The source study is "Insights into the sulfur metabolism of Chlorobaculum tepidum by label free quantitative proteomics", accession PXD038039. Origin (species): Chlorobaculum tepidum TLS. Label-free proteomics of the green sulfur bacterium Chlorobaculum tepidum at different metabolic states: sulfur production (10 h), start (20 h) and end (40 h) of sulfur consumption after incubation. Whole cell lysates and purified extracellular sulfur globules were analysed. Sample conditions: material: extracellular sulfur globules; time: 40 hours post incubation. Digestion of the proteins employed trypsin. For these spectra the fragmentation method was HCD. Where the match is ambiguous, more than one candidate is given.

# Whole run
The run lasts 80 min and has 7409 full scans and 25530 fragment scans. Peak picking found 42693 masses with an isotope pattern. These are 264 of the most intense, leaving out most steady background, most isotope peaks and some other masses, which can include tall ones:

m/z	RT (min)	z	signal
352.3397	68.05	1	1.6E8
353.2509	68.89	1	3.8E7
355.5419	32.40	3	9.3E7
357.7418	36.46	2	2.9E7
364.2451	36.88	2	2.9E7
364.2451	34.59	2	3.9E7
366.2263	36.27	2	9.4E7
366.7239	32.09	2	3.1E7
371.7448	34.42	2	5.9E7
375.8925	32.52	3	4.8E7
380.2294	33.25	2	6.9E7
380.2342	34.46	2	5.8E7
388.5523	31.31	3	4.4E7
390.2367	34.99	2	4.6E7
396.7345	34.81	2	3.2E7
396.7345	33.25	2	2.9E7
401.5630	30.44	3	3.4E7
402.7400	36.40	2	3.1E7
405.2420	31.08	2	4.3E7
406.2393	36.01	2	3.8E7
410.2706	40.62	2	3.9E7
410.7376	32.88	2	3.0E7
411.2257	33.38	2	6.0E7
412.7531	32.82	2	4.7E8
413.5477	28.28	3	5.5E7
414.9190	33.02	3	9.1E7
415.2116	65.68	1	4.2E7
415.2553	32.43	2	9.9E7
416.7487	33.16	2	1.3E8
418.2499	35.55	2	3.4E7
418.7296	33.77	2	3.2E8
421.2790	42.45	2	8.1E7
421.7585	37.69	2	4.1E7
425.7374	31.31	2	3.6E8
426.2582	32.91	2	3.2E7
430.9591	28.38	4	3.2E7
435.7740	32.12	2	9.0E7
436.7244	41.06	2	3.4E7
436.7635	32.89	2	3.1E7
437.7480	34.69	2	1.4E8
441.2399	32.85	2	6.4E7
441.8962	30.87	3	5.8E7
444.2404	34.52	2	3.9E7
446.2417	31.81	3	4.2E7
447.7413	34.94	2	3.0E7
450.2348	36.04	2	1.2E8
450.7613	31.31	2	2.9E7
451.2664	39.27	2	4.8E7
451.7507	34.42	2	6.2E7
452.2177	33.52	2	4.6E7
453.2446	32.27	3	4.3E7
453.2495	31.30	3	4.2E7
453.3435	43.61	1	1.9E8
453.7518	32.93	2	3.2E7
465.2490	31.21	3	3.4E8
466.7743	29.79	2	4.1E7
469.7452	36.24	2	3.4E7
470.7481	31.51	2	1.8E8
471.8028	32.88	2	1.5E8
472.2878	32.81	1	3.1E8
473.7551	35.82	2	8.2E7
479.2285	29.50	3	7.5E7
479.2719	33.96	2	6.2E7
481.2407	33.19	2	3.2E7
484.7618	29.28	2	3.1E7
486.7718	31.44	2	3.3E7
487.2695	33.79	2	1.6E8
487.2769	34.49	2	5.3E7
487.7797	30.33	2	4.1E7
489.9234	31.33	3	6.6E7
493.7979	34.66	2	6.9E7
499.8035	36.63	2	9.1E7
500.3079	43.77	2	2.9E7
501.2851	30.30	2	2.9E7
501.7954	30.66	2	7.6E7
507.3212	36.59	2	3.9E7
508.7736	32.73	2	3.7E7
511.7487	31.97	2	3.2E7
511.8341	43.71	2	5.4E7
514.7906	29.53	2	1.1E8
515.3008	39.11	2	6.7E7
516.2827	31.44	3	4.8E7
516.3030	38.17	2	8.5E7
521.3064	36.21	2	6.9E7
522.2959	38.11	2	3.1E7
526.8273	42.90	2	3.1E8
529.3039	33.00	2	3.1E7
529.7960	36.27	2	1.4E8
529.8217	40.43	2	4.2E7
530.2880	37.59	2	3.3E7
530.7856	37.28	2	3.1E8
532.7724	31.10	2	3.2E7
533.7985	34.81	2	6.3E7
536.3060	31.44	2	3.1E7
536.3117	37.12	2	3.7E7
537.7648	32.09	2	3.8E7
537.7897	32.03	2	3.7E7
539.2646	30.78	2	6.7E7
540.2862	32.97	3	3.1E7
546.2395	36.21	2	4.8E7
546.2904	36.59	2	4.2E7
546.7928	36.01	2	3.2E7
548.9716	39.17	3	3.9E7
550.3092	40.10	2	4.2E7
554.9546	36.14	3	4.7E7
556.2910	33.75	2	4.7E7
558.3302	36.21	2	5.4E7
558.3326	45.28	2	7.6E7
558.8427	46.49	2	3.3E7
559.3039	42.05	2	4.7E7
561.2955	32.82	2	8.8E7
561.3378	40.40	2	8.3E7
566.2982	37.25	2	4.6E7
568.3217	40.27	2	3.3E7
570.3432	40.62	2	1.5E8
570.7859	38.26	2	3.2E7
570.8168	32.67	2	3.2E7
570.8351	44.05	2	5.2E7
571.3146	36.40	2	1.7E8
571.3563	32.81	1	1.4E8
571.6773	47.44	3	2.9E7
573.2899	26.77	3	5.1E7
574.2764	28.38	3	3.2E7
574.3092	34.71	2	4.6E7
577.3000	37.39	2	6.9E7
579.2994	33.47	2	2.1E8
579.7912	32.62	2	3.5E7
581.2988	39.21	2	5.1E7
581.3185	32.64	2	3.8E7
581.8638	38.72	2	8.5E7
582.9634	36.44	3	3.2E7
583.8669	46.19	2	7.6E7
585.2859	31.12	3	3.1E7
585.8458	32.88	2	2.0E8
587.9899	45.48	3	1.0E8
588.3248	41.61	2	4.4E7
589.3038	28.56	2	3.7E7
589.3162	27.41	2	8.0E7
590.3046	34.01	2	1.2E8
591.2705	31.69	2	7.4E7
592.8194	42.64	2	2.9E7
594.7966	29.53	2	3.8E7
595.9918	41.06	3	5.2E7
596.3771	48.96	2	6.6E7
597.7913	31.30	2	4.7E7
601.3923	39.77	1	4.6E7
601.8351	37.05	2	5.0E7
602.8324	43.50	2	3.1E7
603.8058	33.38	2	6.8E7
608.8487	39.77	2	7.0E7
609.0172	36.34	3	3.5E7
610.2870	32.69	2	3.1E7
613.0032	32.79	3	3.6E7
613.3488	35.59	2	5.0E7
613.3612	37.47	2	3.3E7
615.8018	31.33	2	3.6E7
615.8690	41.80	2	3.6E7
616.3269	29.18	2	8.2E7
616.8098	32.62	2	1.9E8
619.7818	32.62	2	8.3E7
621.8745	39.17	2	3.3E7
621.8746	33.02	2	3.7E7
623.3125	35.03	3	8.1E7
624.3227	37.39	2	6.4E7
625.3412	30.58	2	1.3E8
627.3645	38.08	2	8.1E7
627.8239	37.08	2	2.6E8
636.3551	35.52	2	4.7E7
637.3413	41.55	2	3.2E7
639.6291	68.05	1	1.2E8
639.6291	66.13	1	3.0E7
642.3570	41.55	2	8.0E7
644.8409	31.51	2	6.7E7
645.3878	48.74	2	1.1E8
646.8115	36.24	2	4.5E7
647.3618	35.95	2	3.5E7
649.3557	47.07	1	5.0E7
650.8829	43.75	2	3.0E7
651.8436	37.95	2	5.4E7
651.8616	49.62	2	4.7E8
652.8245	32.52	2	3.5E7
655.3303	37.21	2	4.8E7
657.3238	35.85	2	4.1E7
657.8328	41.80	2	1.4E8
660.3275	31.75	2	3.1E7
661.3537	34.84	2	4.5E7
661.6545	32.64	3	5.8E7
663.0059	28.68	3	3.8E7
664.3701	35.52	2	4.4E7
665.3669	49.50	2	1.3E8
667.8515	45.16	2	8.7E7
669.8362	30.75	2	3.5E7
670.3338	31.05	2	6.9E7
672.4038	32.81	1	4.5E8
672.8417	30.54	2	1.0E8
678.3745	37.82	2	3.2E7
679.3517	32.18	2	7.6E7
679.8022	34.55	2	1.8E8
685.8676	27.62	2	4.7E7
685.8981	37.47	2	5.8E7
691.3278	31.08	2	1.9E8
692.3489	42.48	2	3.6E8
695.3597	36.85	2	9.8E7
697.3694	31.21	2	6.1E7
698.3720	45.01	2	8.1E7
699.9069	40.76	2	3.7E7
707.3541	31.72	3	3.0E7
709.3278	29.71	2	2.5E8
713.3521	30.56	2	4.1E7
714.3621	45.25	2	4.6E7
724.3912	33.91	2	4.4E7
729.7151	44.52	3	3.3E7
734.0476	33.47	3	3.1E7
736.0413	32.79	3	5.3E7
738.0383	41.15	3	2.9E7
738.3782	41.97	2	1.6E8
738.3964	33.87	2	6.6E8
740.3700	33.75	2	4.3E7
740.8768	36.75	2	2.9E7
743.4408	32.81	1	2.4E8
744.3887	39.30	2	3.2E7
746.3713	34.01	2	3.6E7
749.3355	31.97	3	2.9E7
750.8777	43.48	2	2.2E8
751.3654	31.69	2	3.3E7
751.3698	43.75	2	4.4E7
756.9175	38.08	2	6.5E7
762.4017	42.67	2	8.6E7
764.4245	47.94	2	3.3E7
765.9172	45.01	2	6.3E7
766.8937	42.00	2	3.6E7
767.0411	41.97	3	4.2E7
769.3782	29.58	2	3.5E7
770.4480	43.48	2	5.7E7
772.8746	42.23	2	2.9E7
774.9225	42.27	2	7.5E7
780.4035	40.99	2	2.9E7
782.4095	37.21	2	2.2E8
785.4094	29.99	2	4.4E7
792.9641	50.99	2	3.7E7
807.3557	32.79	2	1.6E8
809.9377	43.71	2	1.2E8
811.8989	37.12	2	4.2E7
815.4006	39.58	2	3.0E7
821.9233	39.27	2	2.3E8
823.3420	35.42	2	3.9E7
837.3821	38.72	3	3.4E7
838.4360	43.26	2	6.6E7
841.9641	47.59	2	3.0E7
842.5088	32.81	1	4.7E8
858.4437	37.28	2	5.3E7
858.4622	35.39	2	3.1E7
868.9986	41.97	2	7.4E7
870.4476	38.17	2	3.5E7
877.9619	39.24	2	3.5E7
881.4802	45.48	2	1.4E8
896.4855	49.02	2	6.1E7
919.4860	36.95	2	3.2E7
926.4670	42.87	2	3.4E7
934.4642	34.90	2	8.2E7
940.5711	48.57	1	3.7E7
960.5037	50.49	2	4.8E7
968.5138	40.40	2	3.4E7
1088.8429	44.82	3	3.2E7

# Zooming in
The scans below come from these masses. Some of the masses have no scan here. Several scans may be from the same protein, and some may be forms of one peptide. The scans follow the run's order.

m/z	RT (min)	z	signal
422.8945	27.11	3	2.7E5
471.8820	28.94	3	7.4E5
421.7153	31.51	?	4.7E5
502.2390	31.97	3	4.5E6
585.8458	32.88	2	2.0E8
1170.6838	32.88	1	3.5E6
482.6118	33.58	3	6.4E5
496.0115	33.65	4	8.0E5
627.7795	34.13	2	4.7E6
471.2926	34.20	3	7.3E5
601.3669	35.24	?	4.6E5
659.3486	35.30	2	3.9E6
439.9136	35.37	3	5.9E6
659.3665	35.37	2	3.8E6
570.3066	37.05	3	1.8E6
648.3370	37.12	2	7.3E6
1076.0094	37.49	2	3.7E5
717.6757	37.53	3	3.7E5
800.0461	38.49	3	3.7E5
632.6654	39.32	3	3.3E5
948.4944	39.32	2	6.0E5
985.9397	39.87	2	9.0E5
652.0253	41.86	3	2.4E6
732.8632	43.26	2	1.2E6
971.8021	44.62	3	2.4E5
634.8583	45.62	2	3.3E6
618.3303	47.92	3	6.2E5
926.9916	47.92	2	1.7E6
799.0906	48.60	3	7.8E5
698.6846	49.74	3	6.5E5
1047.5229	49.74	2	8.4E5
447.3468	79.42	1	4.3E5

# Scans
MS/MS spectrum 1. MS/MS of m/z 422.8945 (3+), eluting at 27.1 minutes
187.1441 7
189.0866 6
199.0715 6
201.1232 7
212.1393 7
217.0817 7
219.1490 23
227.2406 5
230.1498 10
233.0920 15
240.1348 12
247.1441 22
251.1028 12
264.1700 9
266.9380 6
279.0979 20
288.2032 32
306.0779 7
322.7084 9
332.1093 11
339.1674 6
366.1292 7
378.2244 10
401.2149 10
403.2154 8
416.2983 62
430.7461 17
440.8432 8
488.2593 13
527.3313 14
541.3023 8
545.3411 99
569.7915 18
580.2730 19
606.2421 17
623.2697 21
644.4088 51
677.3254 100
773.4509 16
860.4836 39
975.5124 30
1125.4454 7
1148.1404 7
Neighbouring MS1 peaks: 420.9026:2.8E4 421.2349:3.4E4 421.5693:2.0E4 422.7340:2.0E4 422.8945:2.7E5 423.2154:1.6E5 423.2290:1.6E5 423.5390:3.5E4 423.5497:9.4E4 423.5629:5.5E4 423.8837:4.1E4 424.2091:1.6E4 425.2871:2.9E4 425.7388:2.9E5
Best candidate: KYDSEVEKIR
Confidence: 99%
Other possibilities: -
Matched peaks: {"189.0866": "SE-CO internal", "199.0715": "SE-H2O internal", "217.0817": "SE internal", "251.1028": "YD-CO internal", "264.1700": "a2", "279.0979": "YD internal", "288.2032": "y2", "322.7084": "y5++", "332.1093": "DSE internal", "366.1292": "YDS internal", "378.2244": "y6-H2O++", "416.2983": "y3", "430.7461": "y7++", "488.2593": "y8++", "527.3313": "y4-H2O", "545.3411": "y4", "569.7915": "y9++", "606.2421": "b5-NH3", "623.2697": "b5", "644.4088": "y5", "773.4509": "y6", "860.4836": "y7", "975.5124": "y8"}

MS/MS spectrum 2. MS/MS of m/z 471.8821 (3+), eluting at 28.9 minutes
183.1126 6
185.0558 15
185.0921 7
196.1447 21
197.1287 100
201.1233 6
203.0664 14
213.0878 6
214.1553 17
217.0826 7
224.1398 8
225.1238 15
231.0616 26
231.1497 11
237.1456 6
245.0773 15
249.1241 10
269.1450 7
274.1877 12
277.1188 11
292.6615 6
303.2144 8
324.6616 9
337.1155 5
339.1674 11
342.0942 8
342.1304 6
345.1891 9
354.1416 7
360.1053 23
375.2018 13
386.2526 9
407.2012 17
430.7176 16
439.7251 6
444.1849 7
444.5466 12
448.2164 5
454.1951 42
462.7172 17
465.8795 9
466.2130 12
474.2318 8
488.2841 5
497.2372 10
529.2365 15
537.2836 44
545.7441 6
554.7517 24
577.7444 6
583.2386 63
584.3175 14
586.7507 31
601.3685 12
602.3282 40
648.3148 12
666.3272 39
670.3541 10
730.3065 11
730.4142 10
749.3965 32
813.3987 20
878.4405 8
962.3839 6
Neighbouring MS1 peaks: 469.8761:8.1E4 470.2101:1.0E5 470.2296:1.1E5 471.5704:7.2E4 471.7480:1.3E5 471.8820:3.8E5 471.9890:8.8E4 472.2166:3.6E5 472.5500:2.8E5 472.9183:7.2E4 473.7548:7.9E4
Best candidate: QLDDEFESM(ox)RK
Confidence: 99%
Other possibilities: -
Matched peaks: {"203.0664": "DD-CO internal", "214.1553": "a2", "217.0826": "ES internal", "224.1398": "b2-H2O", "225.1238": "b2-NH3", "231.0616": "DD internal", "237.1456": "y4-CH4SO++", "245.0773": "DE internal", "249.1241": "EF-CO internal", "269.1450": "y4++", "277.1188": "EF internal", "303.2144": "y2", "324.6616": "y5-H2O++", "339.1674": "b3-H2O", "342.0942": "DDE-H2O internal", "360.1053": "DDE internal", "375.2018": "y6-CH4SO++", "386.2526": "y3-CH4SO", "407.2012": "y6++", "454.1951": "b4-H2O", "462.7172": "y7-H2O++", "465.8795": "prec-H2O+++", "466.2130": "prec-NH3+++", "497.2372": "y8-CH4SO++", "529.2365": "y8++", "537.2836": "y4", "554.7517": "y9-CH4SO++", "577.7444": "y9-H2O++", "583.2386": "b5-H2O", "586.7507": "y9++", "602.3282": "y5-CH4SO", "648.3148": "y5-H2O", "666.3272": "y5", "730.3065": "b6-H2O", "749.3965": "y6-CH4SO", "813.3987": "y6", "878.4405": "y7-CH4SO"}

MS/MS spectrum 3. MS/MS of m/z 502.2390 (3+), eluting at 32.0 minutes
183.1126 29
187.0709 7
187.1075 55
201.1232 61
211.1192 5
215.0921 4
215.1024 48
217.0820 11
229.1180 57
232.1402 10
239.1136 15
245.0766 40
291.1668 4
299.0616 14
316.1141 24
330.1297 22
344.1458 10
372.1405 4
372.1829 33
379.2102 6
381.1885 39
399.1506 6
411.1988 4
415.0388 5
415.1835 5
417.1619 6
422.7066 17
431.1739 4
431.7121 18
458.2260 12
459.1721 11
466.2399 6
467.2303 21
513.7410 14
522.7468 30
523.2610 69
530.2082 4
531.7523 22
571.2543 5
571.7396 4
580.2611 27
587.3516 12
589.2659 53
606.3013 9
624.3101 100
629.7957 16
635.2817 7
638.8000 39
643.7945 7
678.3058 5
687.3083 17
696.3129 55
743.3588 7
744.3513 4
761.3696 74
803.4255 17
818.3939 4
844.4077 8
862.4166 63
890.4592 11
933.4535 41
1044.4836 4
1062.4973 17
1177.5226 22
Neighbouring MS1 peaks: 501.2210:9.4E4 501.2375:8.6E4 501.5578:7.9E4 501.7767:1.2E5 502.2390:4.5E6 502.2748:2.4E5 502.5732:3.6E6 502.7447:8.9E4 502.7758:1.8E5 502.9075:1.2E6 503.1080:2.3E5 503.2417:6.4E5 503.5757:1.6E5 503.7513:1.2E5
Best candidate: IDVDEATHTGSFGR
Confidence: 99%
Other possibilities: -
Matched peaks: {"187.1075": "DV-CO internal", "201.1232": "a2", "211.1192": "TH-CO internal", "215.1024": "DV internal", "217.0820": "DE-CO internal", "229.1180": "b2", "232.1402": "y2", "239.1136": "TH internal", "245.0766": "DE internal", "316.1141": "DEA internal", "330.1297": "DVD internal", "344.1458": "VDE internal", "372.1829": "y7-H2O++", "379.2102": "y3", "381.1885": "y7++", "411.1988": "ATHT internal", "415.1835": "VDEA internal", "417.1619": "DEAT internal", "422.7066": "y8-H2O++", "431.7121": "y8++", "458.2260": "y9-H2O++", "459.1721": "DVDE internal", "466.2399": "y4", "467.2303": "y9++", "522.7468": "y10-H2O++", "523.2610": "y5", "531.7523": "y10++", "580.2611": "y11-H2O++", "589.2659": "y11++", "606.3013": "y6-H2O", "624.3101": "y6", "629.7957": "y12-H2O++", "638.8000": "y12++", "687.3083": "y13-H2O++", "696.3129": "y13++", "743.3588": "y7-H2O", "761.3696": "y7", "844.4077": "y8-H2O", "862.4166": "y8", "933.4535": "y9", "1044.4836": "y10-H2O", "1062.4973": "y10", "1177.5226": "y11"}

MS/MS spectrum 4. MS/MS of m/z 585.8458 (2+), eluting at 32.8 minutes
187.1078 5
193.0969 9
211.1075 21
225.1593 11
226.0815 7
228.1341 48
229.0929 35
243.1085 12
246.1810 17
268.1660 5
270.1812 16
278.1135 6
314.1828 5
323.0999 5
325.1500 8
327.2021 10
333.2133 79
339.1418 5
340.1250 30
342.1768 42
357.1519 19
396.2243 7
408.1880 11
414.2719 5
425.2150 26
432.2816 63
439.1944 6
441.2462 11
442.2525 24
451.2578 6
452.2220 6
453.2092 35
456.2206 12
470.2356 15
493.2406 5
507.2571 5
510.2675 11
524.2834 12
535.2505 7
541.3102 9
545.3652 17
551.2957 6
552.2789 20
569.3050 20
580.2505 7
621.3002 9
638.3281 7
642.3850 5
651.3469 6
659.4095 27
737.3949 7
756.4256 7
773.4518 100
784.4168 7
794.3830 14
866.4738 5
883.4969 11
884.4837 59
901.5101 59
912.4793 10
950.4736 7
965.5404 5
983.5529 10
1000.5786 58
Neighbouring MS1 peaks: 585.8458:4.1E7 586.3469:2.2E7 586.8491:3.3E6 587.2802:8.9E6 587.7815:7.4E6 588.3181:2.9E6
Best candidate: AVVQNNIVSVK
Confidence: 99%
Other possibilities: -
Matched peaks: {"187.1078": "VS internal", "228.1341": "VQ internal", "229.0929": "NN internal", "243.1085": "QN internal", "246.1810": "y2", "270.1812": "b3", "327.2021": "VVQ internal", "333.2133": "y3", "342.1768": "VQN internal", "357.1519": "QNN internal", "414.2719": "y4-H2O", "432.2816": "y4", "441.2462": "VVQN internal", "442.2525": "y8-H2O++", "451.2578": "y8++", "456.2206": "VQNN internal", "470.2356": "QNNI internal", "545.3652": "y5", "642.3850": "y6-NH3", "659.4095": "y6", "756.4256": "y7-NH3", "773.4518": "y7", "883.4969": "y8-H2O", "884.4837": "y8-NH3", "901.5101": "y8", "983.5529": "y9-NH3", "1000.5786": "y9"}

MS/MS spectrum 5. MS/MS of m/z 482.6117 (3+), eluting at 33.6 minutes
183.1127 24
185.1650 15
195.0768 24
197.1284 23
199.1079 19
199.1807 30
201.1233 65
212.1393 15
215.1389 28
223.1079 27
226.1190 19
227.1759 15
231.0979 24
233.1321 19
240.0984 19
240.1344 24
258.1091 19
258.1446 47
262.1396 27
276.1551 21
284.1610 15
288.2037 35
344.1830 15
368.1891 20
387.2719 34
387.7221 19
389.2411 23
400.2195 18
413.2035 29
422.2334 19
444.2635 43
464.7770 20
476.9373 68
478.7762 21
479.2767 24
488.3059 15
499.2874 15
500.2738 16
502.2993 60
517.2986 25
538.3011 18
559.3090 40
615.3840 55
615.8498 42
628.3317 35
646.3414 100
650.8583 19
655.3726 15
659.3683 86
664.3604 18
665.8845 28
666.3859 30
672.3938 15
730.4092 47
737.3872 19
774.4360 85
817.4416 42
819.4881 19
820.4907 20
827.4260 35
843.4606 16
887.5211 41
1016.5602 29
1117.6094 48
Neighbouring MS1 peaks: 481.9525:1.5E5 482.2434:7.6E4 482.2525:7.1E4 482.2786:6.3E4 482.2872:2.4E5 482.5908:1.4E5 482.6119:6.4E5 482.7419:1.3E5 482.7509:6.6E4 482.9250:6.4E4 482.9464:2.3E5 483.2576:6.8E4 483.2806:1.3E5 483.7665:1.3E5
Best candidate: KSLTELKEQLEK
Confidence: 99%
Other possibilities: -
Matched peaks: {"183.1127": "SL-H2O internal", "197.1284": "LT-H2O internal", "199.1079": "b2-NH3", "201.1233": "SL internal", "215.1389": "LT internal", "231.0979": "TE internal", "240.0984": "EQ-H2O internal", "258.1091": "EQ internal", "258.1446": "y2-H2O", "276.1551": "y2", "344.1830": "LTE internal", "387.7221": "y6++", "389.2411": "y3", "444.2635": "y7++", "476.9373": "prec-NH3+++", "499.2874": "y4-H2O", "500.2738": "y4-NH3", "517.2986": "y4", "559.3090": "b5", "615.8498": "y10++", "628.3317": "y5-H2O", "646.3414": "y5", "650.8583": "y11-NH3++", "655.3726": "b6-NH3", "659.3683": "y11++", "672.3938": "b6", "774.4360": "y6", "887.5211": "y7", "1016.5602": "y8", "1117.6094": "y9"}

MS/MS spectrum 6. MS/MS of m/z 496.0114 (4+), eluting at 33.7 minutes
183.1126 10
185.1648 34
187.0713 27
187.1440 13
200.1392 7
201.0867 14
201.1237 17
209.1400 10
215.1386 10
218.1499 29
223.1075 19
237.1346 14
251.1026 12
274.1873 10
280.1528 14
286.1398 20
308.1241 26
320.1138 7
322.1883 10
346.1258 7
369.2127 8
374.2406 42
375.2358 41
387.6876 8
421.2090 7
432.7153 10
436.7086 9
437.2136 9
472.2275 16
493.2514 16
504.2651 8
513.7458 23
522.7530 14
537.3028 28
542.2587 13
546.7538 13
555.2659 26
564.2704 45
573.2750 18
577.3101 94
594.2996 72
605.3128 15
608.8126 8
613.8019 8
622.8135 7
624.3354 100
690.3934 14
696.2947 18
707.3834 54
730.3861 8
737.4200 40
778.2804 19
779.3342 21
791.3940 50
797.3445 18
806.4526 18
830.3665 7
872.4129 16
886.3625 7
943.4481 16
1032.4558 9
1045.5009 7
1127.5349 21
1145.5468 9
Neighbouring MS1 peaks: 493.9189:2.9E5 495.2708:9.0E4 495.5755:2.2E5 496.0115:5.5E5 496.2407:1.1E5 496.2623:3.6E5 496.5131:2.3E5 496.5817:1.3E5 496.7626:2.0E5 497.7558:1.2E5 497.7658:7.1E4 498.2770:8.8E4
Best candidate: IKDREDDATTVISYGVAK
Confidence: 99%
Other possibilities: -
Matched peaks: {"200.1392": "y2-H2O", "201.1237": "y2-NH3", "218.1499": "y2", "308.1241": "SYG internal", "369.2127": "y7++", "374.2406": "y4", "421.2090": "ISYG internal", "436.7086": "b7++", "437.2136": "b7++ isotope", "472.2275": "b8++", "513.7458": "b9-H2O++", "522.7530": "b9++", "537.3028": "y5", "564.2704": "b10-H2O++", "573.2750": "b10++", "613.8019": "b11-H2O++", "622.8135": "b11++", "624.3354": "y6", "737.4200": "y7", "872.4129": "b7", "943.4481": "b8", "1127.5349": "b10-H2O", "1145.5468": "b10"}
Probable co-eluting peptide: GEVITFNGR, charge 2, m/z 496.76; its peaks: b2 187.0713, b3 286.1398, y4 493.2514, y5 594.2996, y6 707.3834, y7 806.4526

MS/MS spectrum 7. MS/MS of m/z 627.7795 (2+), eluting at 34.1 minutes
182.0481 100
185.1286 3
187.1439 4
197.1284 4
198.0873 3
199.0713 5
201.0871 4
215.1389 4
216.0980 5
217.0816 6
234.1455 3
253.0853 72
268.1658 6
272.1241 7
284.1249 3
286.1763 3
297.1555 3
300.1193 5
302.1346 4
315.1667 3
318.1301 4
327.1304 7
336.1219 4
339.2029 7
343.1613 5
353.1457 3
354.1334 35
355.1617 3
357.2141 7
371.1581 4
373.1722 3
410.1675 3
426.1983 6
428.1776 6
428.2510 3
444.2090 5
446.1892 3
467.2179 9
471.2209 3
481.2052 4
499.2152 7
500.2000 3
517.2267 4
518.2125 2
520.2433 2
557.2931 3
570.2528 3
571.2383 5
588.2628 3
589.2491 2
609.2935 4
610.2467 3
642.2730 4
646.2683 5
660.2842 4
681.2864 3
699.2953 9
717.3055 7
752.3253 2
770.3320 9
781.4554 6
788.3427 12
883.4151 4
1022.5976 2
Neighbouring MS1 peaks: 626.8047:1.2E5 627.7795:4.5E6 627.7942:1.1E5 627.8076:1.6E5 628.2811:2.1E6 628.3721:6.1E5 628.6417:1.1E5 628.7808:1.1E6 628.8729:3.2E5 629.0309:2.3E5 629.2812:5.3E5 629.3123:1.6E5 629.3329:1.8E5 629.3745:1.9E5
Best candidate: GASETAEAAITAM(diox)
Confidence: 90%
Other possibilities: -
Matched peaks: {"182.0481": "y1", "185.1286": "AI internal", "187.1439": "IT-CO internal", "197.1284": "IT-H2O internal", "198.0873": "b3-H2O", "199.0713": "SE-H2O internal", "201.0871": "AE internal", "215.1389": "IT internal", "216.0980": "b3", "217.0816": "SE internal", "253.0853": "y2", "268.1658": "AIT-H2O internal", "272.1241": "AEA internal", "284.1249": "ETA-H2O internal", "286.1763": "AIT internal", "300.1193": "SET-H2O internal", "302.1346": "ETA internal", "318.1301": "SET internal", "327.1304": "b4-H2O", "336.1219": "y3-H2O", "343.1613": "AEAA internal", "354.1334": "y3", "357.2141": "AAIT internal", "373.1722": "TAEA internal", "428.1776": "b5-H2O", "446.1892": "b5", "467.2179": "y4", "499.2152": "b6-H2O", "517.2267": "b6", "520.2433": "y5-H2O", "609.2935": "y6", "646.2683": "b7", "699.2953": "b8-H2O", "717.3055": "b8", "770.3320": "b9-H2O", "788.3427": "b9", "883.4151": "b10-H2O"}

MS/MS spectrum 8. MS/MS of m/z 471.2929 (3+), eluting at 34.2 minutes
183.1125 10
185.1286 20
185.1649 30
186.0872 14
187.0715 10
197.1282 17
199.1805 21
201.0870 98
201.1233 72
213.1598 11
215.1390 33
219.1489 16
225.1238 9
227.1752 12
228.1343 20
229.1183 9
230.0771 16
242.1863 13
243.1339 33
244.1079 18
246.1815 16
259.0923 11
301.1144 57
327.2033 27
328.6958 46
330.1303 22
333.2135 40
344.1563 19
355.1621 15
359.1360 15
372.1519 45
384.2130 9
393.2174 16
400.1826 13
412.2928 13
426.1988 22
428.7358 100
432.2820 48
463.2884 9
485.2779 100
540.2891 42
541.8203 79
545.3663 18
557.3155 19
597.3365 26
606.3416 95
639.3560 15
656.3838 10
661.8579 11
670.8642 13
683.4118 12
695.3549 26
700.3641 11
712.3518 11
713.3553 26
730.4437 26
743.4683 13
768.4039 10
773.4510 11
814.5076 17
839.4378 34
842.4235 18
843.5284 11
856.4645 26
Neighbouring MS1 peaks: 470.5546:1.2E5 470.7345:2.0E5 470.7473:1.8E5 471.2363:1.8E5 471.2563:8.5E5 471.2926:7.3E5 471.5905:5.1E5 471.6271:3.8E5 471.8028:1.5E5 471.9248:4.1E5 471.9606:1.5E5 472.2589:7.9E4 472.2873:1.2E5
Relative to scan 4, the neutral mass is about 241.18 Da heavier. Shared peaks include scan 4's y2, y3, y4, y5 and y7.
Best candidate: IKAVVQNNIVSVK
Confidence: 90%
Other possibilities: -
Matched peaks: {"242.1863": "b2", "246.1815": "y2", "333.2135": "y3", "412.2928": "b4", "432.2820": "y4", "545.3663": "y5", "773.4510": "y7"}

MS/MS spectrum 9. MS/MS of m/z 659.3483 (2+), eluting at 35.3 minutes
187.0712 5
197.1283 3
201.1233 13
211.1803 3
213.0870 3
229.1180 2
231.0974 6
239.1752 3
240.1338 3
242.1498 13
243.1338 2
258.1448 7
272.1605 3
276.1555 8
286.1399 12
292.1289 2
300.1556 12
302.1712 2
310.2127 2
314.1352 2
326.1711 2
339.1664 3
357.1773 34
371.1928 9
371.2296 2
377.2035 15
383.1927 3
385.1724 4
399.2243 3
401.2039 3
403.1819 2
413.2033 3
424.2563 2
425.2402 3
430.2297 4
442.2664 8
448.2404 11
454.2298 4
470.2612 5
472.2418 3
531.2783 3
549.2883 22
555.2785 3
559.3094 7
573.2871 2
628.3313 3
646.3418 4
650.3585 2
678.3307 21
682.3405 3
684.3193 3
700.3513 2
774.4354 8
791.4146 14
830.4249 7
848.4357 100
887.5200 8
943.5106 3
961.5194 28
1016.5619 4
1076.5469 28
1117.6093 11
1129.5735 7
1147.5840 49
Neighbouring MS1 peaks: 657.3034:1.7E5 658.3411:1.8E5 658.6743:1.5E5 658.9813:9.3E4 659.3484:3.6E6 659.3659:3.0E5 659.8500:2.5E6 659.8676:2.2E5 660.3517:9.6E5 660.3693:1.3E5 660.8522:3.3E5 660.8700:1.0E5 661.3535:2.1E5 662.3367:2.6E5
Best candidate: AVADIGLETATEK
Confidence: 99%
Other possibilities: -
Matched peaks: {"187.0712": "AD internal", "201.1233": "DI-CO internal", "213.0870": "ET-H2O internal", "229.1180": "DI internal", "231.0974": "ET internal", "242.1498": "b3", "243.1338": "LE internal", "258.1448": "y2-H2O", "276.1555": "y2", "286.1399": "VAD internal", "300.1556": "ADI internal", "339.1664": "b4-H2O", "357.1773": "b4", "377.2035": "y3", "399.2243": "VADI internal", "401.2039": "GLET internal", "403.1819": "ETAT internal", "430.2297": "y4-H2O", "442.2664": "a5", "448.2404": "y4", "470.2612": "b5", "531.2783": "y5-H2O", "549.2883": "y5", "678.3307": "y6", "791.4146": "y7", "830.4249": "y8-H2O", "848.4357": "y8", "943.5106": "y9-H2O", "961.5194": "y9", "1076.5469": "y10", "1129.5735": "y11-H2O", "1147.5840": "y11"}

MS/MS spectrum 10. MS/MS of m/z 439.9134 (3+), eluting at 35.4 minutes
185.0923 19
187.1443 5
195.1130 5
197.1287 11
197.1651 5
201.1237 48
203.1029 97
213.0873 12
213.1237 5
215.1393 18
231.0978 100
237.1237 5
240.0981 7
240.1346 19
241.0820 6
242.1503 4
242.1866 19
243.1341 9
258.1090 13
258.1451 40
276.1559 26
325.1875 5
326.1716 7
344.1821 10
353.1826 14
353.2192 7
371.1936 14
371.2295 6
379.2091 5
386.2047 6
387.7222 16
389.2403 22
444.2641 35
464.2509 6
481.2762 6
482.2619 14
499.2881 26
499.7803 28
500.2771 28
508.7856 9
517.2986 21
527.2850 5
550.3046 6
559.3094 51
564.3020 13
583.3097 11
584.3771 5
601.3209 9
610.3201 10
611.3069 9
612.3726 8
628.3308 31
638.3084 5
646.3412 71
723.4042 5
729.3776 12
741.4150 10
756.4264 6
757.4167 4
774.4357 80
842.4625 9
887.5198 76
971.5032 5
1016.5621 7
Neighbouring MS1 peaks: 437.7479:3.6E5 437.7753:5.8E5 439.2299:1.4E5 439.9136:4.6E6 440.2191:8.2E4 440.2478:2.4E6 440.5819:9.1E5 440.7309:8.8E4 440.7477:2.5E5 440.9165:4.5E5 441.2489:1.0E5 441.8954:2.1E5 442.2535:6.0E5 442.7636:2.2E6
Compared with scan 5, the neutral mass is about 128.09 Da lighter. Recurring here: that scan's y3, y4, y5, y6, y6++, y7, y7++ and y8.
Best candidate: SLTELKEQLEK
Confidence: 99%
Other possibilities: -
Matched peaks: {"187.1443": "LT-CO internal", "197.1287": "LT-H2O internal", "201.1237": "b2", "203.1029": "TE-CO internal", "213.0873": "TE-H2O internal", "215.1393": "LT internal", "231.0978": "TE internal", "240.0981": "EQ-H2O internal", "242.1503": "QL internal", "242.1866": "LK internal", "243.1341": "EL internal", "258.1090": "EQ internal", "258.1451": "y2-H2O", "276.1559": "y2", "326.1716": "LTE-H2O internal", "344.1821": "LTE internal", "353.1826": "EQL-H2O internal", "371.1936": "EQL internal", "371.2295": "y3-H2O", "379.2091": "y6-NH3++", "386.2047": "KEQ internal", "387.7222": "y6++", "389.2403": "y3", "444.2641": "y7++", "499.2881": "y4-H2O", "499.7803": "y8-H2O++", "500.2771": "y4-NH3", "508.7856": "y8++", "517.2986": "y4", "550.3046": "y9-H2O++", "559.3094": "y9++", "628.3308": "y5-H2O", "646.3412": "y5", "756.4264": "y6-H2O", "757.4167": "y6-NH3", "774.4357": "y6", "887.5198": "y7", "1016.5621": "y8"}

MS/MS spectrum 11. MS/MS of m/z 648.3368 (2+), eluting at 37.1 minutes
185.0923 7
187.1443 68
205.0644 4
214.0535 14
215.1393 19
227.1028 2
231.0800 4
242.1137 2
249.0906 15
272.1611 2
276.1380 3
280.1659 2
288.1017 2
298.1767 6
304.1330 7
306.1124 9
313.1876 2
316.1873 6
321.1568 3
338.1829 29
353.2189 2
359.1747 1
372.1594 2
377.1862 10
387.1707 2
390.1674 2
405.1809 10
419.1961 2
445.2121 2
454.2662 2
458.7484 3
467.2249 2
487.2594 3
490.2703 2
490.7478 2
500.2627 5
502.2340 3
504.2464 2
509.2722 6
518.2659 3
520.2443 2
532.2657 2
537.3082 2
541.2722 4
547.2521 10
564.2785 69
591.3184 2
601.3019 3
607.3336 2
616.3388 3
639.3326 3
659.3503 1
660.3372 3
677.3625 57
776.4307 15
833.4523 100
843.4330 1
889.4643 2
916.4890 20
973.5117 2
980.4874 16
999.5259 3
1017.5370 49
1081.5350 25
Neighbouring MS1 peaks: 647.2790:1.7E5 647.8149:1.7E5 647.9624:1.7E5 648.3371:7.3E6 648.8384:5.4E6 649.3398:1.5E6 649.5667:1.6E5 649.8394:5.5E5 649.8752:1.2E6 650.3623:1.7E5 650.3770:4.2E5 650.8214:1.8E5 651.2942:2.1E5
Best candidate: TITM(ox)GVLPEYR
Confidence: 99%
Other possibilities: -
Matched peaks: {"187.1443": "a2", "205.0644": "M(ox)G internal", "215.1393": "b2", "227.1028": "PE internal", "231.0800": "TM(ox)-H2O internal", "249.0906": "TM(ox) internal", "288.1017": "TM(ox)G-H2O internal", "298.1767": "b3-H2O", "304.1330": "M(ox)GV internal", "306.1124": "TM(ox)G internal", "316.1873": "b3", "321.1568": "y2-NH3", "338.1829": "y2", "390.1674": "PEY internal", "405.1809": "TM(ox)GV internal", "419.1961": "ITM(ox)G internal", "445.2121": "b4-H2O", "458.7484": "y8-CH4SO++", "467.2249": "y3", "490.7478": "y8++", "502.2340": "b5-H2O", "509.2722": "y9-CH4SO++", "520.2443": "b5", "532.2657": "y9-H2O++", "541.2722": "y9++", "547.2521": "y4-NH3", "564.2785": "y4", "601.3019": "b6-H2O", "616.3388": "prec-CH4SO++", "639.3326": "prec-H2O++", "659.3503": "y5-H2O", "660.3372": "y5-NH3", "677.3625": "y5", "776.4307": "y6", "833.4523": "y7", "916.4890": "y8-CH4SO", "980.4874": "y8", "1017.5370": "y9-CH4SO", "1081.5350": "y9"}

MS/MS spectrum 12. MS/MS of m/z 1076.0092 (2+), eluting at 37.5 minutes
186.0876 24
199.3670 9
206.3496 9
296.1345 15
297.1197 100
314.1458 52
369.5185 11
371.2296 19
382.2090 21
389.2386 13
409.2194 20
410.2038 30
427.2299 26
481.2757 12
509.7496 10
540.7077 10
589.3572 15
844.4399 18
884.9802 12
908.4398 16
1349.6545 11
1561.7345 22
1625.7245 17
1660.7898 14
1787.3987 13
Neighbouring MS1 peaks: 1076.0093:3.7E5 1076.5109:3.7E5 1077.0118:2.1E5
Best candidate: QGQLVTDDESGIGDM(ox)TVELK
Confidence: 90%
Other possibilities: -
Matched peaks: {"186.0876": "b2", "296.1345": "b3-H2O", "297.1197": "b3-NH3", "314.1458": "b3", "371.2296": "y3-H2O", "389.2386": "y3", "409.2194": "b4-H2O", "410.2038": "b4-NH3", "427.2299": "b4", "589.3572": "y5", "844.4399": "y8-CH4SO", "908.4398": "y8", "1625.7245": "y15", "1660.7898": "y16-CH4SO"}

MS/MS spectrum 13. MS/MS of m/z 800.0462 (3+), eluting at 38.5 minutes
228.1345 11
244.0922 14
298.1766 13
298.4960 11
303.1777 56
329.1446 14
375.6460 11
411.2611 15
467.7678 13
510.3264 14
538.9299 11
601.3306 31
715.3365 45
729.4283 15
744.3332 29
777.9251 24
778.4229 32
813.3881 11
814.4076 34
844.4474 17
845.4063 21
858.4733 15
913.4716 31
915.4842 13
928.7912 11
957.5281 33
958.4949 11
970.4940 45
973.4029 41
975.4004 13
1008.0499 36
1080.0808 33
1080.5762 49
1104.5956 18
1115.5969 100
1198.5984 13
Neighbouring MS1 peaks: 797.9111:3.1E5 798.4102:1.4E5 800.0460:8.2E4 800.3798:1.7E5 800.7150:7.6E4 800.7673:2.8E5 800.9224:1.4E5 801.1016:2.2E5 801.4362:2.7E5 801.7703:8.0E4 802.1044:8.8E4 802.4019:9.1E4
Best candidate: LASRGDDVVGIDNINDYYDQR
Confidence: 90%
Other possibilities: -
Matched peaks: {"303.1777": "y2", "715.3365": "b7", "744.3332": "y5", "814.4076": "b8", "913.4716": "b9", "970.4940": "b10", "973.4029": "y7", "1198.5984": "b12"}

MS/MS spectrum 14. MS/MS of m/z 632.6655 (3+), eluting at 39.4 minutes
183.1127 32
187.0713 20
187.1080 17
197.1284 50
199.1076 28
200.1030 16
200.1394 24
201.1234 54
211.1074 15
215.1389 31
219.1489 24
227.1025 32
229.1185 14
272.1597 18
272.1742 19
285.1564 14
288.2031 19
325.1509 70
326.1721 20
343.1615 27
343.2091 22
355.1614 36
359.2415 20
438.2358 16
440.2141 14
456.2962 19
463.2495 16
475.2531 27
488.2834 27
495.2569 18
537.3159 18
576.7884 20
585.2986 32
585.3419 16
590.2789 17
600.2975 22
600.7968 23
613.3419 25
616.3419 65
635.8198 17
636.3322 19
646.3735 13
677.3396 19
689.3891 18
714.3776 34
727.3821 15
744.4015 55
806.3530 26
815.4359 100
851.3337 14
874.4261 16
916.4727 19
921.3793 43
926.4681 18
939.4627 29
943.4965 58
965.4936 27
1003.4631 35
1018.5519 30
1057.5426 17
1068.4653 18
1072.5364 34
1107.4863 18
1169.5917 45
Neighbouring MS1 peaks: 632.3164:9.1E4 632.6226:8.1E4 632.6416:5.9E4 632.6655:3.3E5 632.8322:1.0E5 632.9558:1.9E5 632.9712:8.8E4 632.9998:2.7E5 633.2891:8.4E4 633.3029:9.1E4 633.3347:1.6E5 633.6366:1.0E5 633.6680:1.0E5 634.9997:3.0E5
Best candidate: EVNLGLTPEQAQQEALR
Confidence: 99%
Other possibilities: -
Matched peaks: {"197.1284": "LT-H2O internal", "199.1076": "TP internal", "200.1030": "QA internal", "201.1234": "a2", "211.1074": "b2-H2O", "215.1389": "LT internal", "227.1025": "PE internal", "229.1185": "b2", "272.1597": "GLT internal", "285.1564": "NLG internal", "288.2031": "y2", "325.1509": "b3-H2O", "343.1615": "b3", "355.1614": "PEQ internal", "359.2415": "y3", "438.2358": "b4-H2O", "463.2495": "y8-H2O++", "488.2834": "y4", "495.2569": "b5-H2O", "576.7884": "y10-NH3++", "585.2986": "y10++", "616.3419": "y5", "635.8198": "y11++", "744.4015": "y6", "815.4359": "y7", "926.4681": "y8-NH3", "943.4965": "y8", "1072.5364": "y9", "1169.5917": "y10"}

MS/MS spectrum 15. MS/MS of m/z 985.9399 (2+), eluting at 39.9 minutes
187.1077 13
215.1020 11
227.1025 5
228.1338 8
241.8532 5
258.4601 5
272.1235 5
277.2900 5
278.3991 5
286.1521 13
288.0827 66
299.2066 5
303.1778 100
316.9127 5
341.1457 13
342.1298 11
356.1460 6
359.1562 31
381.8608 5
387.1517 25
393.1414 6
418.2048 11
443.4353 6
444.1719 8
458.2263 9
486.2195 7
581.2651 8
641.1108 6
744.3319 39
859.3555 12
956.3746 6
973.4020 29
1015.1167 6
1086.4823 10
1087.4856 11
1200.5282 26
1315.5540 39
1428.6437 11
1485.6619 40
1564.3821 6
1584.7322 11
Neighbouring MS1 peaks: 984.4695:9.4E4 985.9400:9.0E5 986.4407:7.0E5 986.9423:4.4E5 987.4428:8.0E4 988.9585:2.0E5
Relative to scan 13, the neutral mass is about 427.25 Da lighter. Shared peaks include that scan's y2, y5 and y7. Moved by the same mass: that scan's b7 to 288.0827 (b3 here), b8 to 387.1517 (b4 here), b9 to 486.2195 (b5 here).
Best candidate: GDDVVGIDNINDYYDQR
Confidence: 99%
Other possibilities: -
Matched peaks: {"187.1077": "DV-CO internal", "215.1020": "DV internal", "228.1338": "NI internal", "286.1521": "y2-NH3", "288.0827": "b3", "303.1778": "y2", "359.1562": "a4", "387.1517": "b4", "393.1414": "NDY internal", "418.2048": "y3", "458.2263": "a5", "486.2195": "b5", "581.2651": "y4", "744.3319": "y5", "859.3555": "y6", "956.3746": "y7-NH3", "973.4020": "y7", "1086.4823": "y8", "1087.4856": "y8 isotope", "1200.5282": "y9", "1315.5540": "y10", "1428.6437": "y11", "1485.6619": "y12", "1584.7322": "y13"}

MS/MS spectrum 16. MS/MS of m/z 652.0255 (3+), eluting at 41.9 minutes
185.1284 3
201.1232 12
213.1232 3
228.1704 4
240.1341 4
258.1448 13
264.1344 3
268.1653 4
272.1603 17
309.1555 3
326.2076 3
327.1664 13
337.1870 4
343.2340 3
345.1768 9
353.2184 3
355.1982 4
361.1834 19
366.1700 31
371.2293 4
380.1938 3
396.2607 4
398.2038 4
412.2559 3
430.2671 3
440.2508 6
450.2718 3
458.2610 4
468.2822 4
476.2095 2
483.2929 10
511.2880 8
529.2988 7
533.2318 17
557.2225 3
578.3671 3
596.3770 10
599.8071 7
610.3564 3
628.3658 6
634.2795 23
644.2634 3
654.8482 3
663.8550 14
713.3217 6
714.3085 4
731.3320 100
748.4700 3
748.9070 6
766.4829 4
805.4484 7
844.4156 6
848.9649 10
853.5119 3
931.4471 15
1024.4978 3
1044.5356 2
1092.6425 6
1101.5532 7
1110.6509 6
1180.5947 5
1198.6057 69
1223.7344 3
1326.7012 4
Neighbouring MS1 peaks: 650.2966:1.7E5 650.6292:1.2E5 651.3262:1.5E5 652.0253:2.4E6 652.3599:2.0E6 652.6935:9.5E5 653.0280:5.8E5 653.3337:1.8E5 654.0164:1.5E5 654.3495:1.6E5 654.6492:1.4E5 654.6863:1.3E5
Best candidate: SGLSLAVKPGISLPTGDADR
Confidence: 99%
Other possibilities: -
Matched peaks: {"185.1284": "LA internal", "201.1232": "LS internal", "228.1704": "VK internal", "240.1341": "b3-H2O", "258.1448": "b3", "268.1653": "PGI internal", "272.1603": "SLA internal", "327.1664": "b4-H2O", "345.1768": "b4", "355.1982": "PGIS internal", "361.1834": "y3", "366.1700": "y7++", "371.2293": "GLSL internal", "396.2607": "AVKP internal", "430.2671": "a5", "440.2508": "b5-H2O", "458.2610": "b5", "468.2822": "PGISL internal", "476.2095": "y4", "511.2880": "b6-H2O", "529.2988": "b6", "533.2318": "y5", "557.2225": "PTGDAD internal", "599.8071": "y12++", "610.3564": "b7-H2O", "628.3658": "b7", "634.2795": "y6", "654.8482": "y13-H2O++", "663.8550": "y13++", "713.3217": "y7-H2O", "714.3085": "y7-NH3", "731.3320": "y7", "748.9070": "y15++", "805.4484": "y16++", "844.4156": "y8", "848.9649": "y17++", "853.5119": "b9", "931.4471": "y9", "1044.5356": "y10", "1092.6425": "b12-H2O", "1101.5532": "y11", "1110.6509": "b12", "1180.5947": "y12-H2O", "1198.6057": "y12", "1223.7344": "b13", "1326.7012": "y13"}

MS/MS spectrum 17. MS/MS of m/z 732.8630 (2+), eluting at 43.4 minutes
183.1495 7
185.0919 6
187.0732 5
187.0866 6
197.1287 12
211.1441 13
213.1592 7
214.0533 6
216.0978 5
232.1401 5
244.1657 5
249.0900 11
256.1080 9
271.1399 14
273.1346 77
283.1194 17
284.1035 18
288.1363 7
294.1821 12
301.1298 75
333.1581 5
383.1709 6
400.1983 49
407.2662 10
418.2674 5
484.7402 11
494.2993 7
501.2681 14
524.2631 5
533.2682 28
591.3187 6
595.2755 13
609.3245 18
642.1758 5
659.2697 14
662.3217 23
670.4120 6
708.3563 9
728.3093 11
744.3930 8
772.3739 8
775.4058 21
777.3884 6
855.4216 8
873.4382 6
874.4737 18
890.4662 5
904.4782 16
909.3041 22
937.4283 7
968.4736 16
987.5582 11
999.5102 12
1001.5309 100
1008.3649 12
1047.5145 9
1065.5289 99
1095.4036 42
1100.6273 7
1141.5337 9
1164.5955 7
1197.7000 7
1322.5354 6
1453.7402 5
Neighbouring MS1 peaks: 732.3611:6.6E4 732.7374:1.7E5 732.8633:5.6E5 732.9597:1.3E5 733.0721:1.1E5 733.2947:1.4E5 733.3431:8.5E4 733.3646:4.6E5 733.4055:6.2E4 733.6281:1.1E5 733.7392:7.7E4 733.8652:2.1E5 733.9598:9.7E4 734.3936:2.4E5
Best candidate: NWVPPVISDYM(ox)K
Confidence: 90%
Other possibilities: -
Matched peaks: {"197.1287": "VP internal", "213.1592": "VI internal", "273.1346": "a2", "283.1194": "b2-H2O", "284.1035": "b2-NH3", "294.1821": "VPP internal", "301.1298": "b2", "383.1709": "b3-NH3", "400.1983": "b3", "407.2662": "PPVI internal", "484.7402": "y8++", "494.2993": "PPVIS internal", "501.2681": "y9-CH4SO++", "524.2631": "y9-H2O++", "533.2682": "y9++", "595.2755": "y5-CH4SO", "609.3245": "PPVISD internal", "659.2697": "y5", "708.3563": "y6-CH4SO", "904.4782": "y8-CH4SO", "968.4736": "y8", "1001.5309": "y9-CH4SO", "1047.5145": "y9-H2O", "1065.5289": "y9", "1164.5955": "y10"}
Probable co-eluting peptide: AADKSVELNAPLIVISQSGGAR, charge 3, m/z 732.74; its peaks: y7 662.3217, y8 775.4058, y9 874.4737, y10 987.5582, b10 999.5102, y12 1197.7000

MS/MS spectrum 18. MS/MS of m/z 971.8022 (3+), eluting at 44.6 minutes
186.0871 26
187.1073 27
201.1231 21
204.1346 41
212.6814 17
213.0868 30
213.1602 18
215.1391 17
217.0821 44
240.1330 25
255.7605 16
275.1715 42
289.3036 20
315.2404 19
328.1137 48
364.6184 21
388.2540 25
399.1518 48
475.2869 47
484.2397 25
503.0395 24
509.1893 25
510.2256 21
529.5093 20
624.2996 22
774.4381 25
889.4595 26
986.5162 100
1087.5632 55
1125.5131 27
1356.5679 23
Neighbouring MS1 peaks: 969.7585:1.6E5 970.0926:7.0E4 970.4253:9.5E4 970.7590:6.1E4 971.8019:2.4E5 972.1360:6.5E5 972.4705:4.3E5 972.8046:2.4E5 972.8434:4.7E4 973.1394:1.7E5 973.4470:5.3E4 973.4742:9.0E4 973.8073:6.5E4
Best candidate: TDYEKM(ox)ILDVETDGSITPDDAISLAGK
Confidence: 90%
Other possibilities: -
Matched peaks: {"187.1073": "y2-NH3", "201.1231": "SI internal", "204.1346": "y2", "213.0868": "PD internal", "215.1391": "IT internal", "217.0821": "b2", "275.1715": "y3", "328.1137": "PDD internal", "388.2540": "y4", "399.1518": "PDDA internal", "475.2869": "y5", "509.1893": "b4", "774.4381": "y8", "889.4595": "y9", "986.5162": "y10", "1087.5632": "y11", "1125.5131": "b9"}

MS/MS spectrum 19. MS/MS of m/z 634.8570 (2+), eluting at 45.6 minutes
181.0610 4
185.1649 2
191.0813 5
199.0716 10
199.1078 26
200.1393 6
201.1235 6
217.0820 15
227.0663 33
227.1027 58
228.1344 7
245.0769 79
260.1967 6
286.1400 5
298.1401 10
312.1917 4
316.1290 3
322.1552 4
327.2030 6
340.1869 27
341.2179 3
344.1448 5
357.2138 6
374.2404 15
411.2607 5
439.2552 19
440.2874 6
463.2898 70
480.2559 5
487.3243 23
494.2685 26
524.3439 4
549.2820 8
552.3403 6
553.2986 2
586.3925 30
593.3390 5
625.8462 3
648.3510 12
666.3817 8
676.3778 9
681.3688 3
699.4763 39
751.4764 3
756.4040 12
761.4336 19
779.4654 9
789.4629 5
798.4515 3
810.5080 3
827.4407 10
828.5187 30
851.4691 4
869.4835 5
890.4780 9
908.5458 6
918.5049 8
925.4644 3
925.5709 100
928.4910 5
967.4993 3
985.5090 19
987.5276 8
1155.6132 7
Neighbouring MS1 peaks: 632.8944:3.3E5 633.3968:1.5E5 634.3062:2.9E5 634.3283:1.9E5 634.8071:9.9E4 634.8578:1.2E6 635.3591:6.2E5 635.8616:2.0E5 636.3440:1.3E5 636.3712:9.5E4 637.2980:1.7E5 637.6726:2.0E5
Best candidate: EDVPEIVLNLK
Confidence: 99%
Other possibilities: -
Matched peaks: {"199.1078": "PE-CO internal", "200.1393": "LN-CO internal", "217.0820": "a2", "227.0663": "b2-H2O", "227.1027": "PE internal", "228.1344": "LN internal", "245.0769": "b2", "260.1967": "y2", "327.2030": "VLN internal", "340.1869": "PEI internal", "341.2179": "LNL internal", "344.1448": "b3", "357.2138": "y3-NH3", "374.2404": "y3", "439.2552": "VPEI internal", "440.2874": "IVLN internal", "463.2898": "y8++", "487.3243": "y4", "552.3403": "PEIVL internal", "586.3925": "y5", "666.3817": "PEIVLN internal", "699.4763": "y6", "810.5080": "y7-H2O", "828.5187": "y7", "908.5458": "y8-NH3", "925.5709": "y8"}

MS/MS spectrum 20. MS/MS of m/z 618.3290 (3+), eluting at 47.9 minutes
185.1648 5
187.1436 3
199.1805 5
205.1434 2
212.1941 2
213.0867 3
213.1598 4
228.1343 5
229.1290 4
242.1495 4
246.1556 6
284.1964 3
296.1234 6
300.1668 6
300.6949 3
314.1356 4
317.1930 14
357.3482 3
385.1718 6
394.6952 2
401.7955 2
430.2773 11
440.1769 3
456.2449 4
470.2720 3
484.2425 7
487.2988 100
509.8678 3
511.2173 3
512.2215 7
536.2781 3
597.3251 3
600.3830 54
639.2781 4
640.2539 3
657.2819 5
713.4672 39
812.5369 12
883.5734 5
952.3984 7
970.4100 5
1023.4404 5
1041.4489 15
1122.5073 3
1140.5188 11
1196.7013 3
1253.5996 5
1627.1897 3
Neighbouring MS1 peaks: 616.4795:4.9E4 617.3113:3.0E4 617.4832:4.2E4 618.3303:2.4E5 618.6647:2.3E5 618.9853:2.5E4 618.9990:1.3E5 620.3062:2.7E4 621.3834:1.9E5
Best candidate: GGLNDAEPDTAVLLGLAAR
Confidence: 99%
Other possibilities: -
Matched peaks: {"185.1648": "VL-CO internal", "213.0867": "PD internal", "213.1598": "VL internal", "228.1343": "b3", "229.1290": "y2-NH3", "242.1495": "GLA internal", "246.1556": "y2", "284.1964": "AVL internal", "296.1234": "PDT-H2O internal", "300.1668": "y3-NH3", "300.6949": "y6++", "314.1356": "PDT internal", "317.1930": "y3", "385.1718": "PDTA internal", "430.2773": "y4", "440.1769": "b5-NH3", "470.2720": "y5-NH3", "484.2425": "PDTAV internal", "487.2988": "y5", "511.2173": "b6-NH3", "597.3251": "PDTAVL internal", "600.3830": "y6", "639.2781": "b7-H2O", "640.2539": "b7-NH3", "657.2819": "b7", "713.4672": "y7", "812.5369": "y8", "883.5734": "y9", "952.3984": "b10-H2O", "970.4100": "b10", "1023.4404": "b11-H2O", "1041.4489": "b11", "1122.5073": "b12-H2O", "1140.5188": "b12", "1196.7013": "y12", "1253.5996": "b13"}

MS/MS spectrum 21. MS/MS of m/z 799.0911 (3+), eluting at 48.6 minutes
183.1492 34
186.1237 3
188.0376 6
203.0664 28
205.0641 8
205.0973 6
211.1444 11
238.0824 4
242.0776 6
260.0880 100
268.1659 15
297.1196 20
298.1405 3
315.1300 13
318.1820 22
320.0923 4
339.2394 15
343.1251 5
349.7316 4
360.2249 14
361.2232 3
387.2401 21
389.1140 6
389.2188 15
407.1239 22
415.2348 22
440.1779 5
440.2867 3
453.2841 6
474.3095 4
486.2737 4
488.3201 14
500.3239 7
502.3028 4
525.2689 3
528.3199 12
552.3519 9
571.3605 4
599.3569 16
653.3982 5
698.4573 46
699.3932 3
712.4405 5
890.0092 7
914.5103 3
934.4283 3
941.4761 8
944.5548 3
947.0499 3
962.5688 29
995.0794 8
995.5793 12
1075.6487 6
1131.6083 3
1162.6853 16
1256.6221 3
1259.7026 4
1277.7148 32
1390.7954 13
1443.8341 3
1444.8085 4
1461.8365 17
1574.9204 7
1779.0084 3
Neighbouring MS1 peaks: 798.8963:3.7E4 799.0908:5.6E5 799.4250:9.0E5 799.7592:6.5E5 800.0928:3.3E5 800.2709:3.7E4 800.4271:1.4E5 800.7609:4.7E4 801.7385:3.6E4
Best candidate: SDGM(ox)PIGFIAIDSIYTPIKNVK
Confidence: 99%
Other possibilities: -
Matched peaks: {"183.1492": "PI-CO internal", "203.0664": "b2", "205.0641": "GM(ox) internal", "205.0973": "GF internal", "211.1444": "PI internal", "242.0776": "b3-H2O", "260.0880": "b3", "268.1659": "PIG internal", "318.1820": "IGF internal", "320.0923": "DGM(ox) internal", "339.2394": "PIK internal", "343.1251": "b4-CH4SO", "349.7316": "y6++", "360.2249": "y3", "389.1140": "b4-H2O", "389.2188": "GFIA internal", "407.1239": "b4", "415.2348": "PIGF internal", "440.1779": "b5-CH4SO", "440.2867": "TPIK internal", "453.2841": "PIKN internal", "488.3201": "y4", "528.3199": "PIGFI internal", "552.3519": "PIKNV internal", "599.3569": "PIGFIA internal", "698.4573": "y6", "890.0092": "y16++", "934.4283": "b9", "941.4761": "b10-CH4SO", "944.5548": "y8-H2O", "962.5688": "y8", "995.0794": "y18++", "995.5793": "y18++ isotope", "1075.6487": "y9", "1162.6853": "y10", "1256.6221": "b13-CH4SO", "1259.7026": "y11-H2O", "1277.7148": "y11", "1390.7954": "y12", "1443.8341": "y13-H2O", "1444.8085": "y13-NH3", "1461.8365": "y13", "1574.9204": "y14", "1779.0084": "y16"}

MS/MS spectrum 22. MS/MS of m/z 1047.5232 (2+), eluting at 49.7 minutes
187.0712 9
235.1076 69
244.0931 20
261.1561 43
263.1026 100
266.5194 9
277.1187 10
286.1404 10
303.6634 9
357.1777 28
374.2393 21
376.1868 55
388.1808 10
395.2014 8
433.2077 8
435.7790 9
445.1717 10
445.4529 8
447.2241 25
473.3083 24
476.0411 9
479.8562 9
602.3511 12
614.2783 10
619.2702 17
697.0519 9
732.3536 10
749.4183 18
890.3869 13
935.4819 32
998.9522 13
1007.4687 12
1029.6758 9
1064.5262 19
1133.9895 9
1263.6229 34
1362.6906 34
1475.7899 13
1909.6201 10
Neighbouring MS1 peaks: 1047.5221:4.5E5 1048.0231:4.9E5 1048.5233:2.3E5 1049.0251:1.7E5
Best candidate: DFLAGDIVAQEGEFEVLNK
Confidence: 99%
Other possibilities: -
Matched peaks: {"187.0712": "EG internal", "235.1076": "a2", "244.0931": "AGD internal", "261.1561": "y2", "263.1026": "b2", "277.1187": "EF internal", "286.1404": "GDI internal", "357.1777": "LAGD internal", "374.2393": "y3", "376.1868": "b3", "447.2241": "b4", "473.3083": "y4", "602.3511": "y5", "619.2702": "b6", "732.3536": "b7", "749.4183": "y6", "935.4819": "y8", "1064.5262": "y9", "1263.6229": "y11", "1362.6906": "y12"}

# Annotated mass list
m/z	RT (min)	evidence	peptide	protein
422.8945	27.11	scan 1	KYDSEVEKIR	N-acetyltransferase domain-containing protein (Q8KDR2)
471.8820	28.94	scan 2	QLDDEFESM(ox)RK	rpoA
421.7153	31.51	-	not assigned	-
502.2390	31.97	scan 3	IDVDEATHTGSFGR	rpoA
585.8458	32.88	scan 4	AVVQNNIVSVK	soxZ
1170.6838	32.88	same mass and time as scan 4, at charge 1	AVVQNNIVSVK	soxZ
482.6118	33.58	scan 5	KSLTELKEQLEK	rpoA
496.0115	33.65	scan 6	IKDREDDATTVISYGVAK	Transporter (Q8KFD2)
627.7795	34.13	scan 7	GASETAEAAITAM(diox)	soxZ
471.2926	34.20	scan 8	IKAVVQNNIVSVK	soxZ
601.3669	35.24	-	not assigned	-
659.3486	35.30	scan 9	AVADIGLETATEK	Transporter (Q8KFD2)
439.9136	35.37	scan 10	SLTELKEQLEK	rpoA
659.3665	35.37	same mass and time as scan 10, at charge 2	SLTELKEQLEK	rpoA
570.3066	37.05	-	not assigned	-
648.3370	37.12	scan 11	TITM(ox)GVLPEYR	N-acetyltransferase domain-containing protein (Q8KDR2)
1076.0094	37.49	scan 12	QGQLVTDDESGIGDM(ox)TVELK	Transporter (Q8KFD2)
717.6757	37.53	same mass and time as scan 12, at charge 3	QGQLVTDDESGIGDM(ox)TVELK	Transporter (Q8KFD2)
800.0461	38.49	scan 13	LASRGDDVVGIDNINDYYDQR	NAD-dependent epimerase/dehydratase family protein (Q8KFU2)
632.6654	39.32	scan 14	EVNLGLTPEQAQQEALR	gltD-1
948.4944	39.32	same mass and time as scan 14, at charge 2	EVNLGLTPEQAQQEALR	gltD-1
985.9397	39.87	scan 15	GDDVVGIDNINDYYDQR	NAD-dependent epimerase/dehydratase family protein (Q8KFU2)
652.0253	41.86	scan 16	SGLSLAVKPGISLPTGDADR	Transporter (Q8KFD2)
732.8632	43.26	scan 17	NWVPPVISDYM(ox)K	N-acetyltransferase domain-containing protein (Q8KDR2)
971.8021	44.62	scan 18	TDYEKM(ox)ILDVETDGSITPDDAISLAGK	rpoA
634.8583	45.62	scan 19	EDVPEIVLNLK	rpoA
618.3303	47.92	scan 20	GGLNDAEPDTAVLLGLAAR	Transporter (Q8KFD2)
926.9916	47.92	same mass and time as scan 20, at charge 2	GGLNDAEPDTAVLLGLAAR	Transporter (Q8KFD2)
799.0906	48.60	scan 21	SDGM(ox)PIGFIAIDSIYTPIKNVK	rpoA
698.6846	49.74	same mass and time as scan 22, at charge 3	DFLAGDIVAQEGEFEVLNK	rpoA
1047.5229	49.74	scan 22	DFLAGDIVAQEGEFEVLNK	rpoA
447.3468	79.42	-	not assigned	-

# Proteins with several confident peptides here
- Scans 1, 11 and 17: 3 peptides of N-acetyltransferase domain-containing protein (CT0983, Q8KDR2). These scans cover residues 62-73, 239-248 and 337-347 of its 405 residues.
- Scans 2, 3, 5, 10, 18, 19, 21 and 22: 8 peptides of DNA-directed RNA polymerase subunit alpha (rpoA, Q8KAJ8). These scans cover residues 11-24, 75-85, 108-126, 159-180, 192-218, 244-254 and 301-312 of its 328 residues.
- Scans 4, 7 and 8: 3 peptides of Sulfur oxidation protein SoxZ (soxZ, Q8KDM8). These scans cover residues 3-15 and 89-101 of its 101 residues.
- Scans 6, 9, 12, 16 and 20: 5 peptides of Transporter (CT0395, Q8KFD2). These scans cover residues 58-75, 92-111, 120-139, 204-216 and 245-263 of its 265 residues.
- Scans 13 and 15: 2 peptides of NAD-dependent epimerase/dehydratase family protein (CT0230, Q8KFU2). These scans cover residues 20-40 of its 350 residues.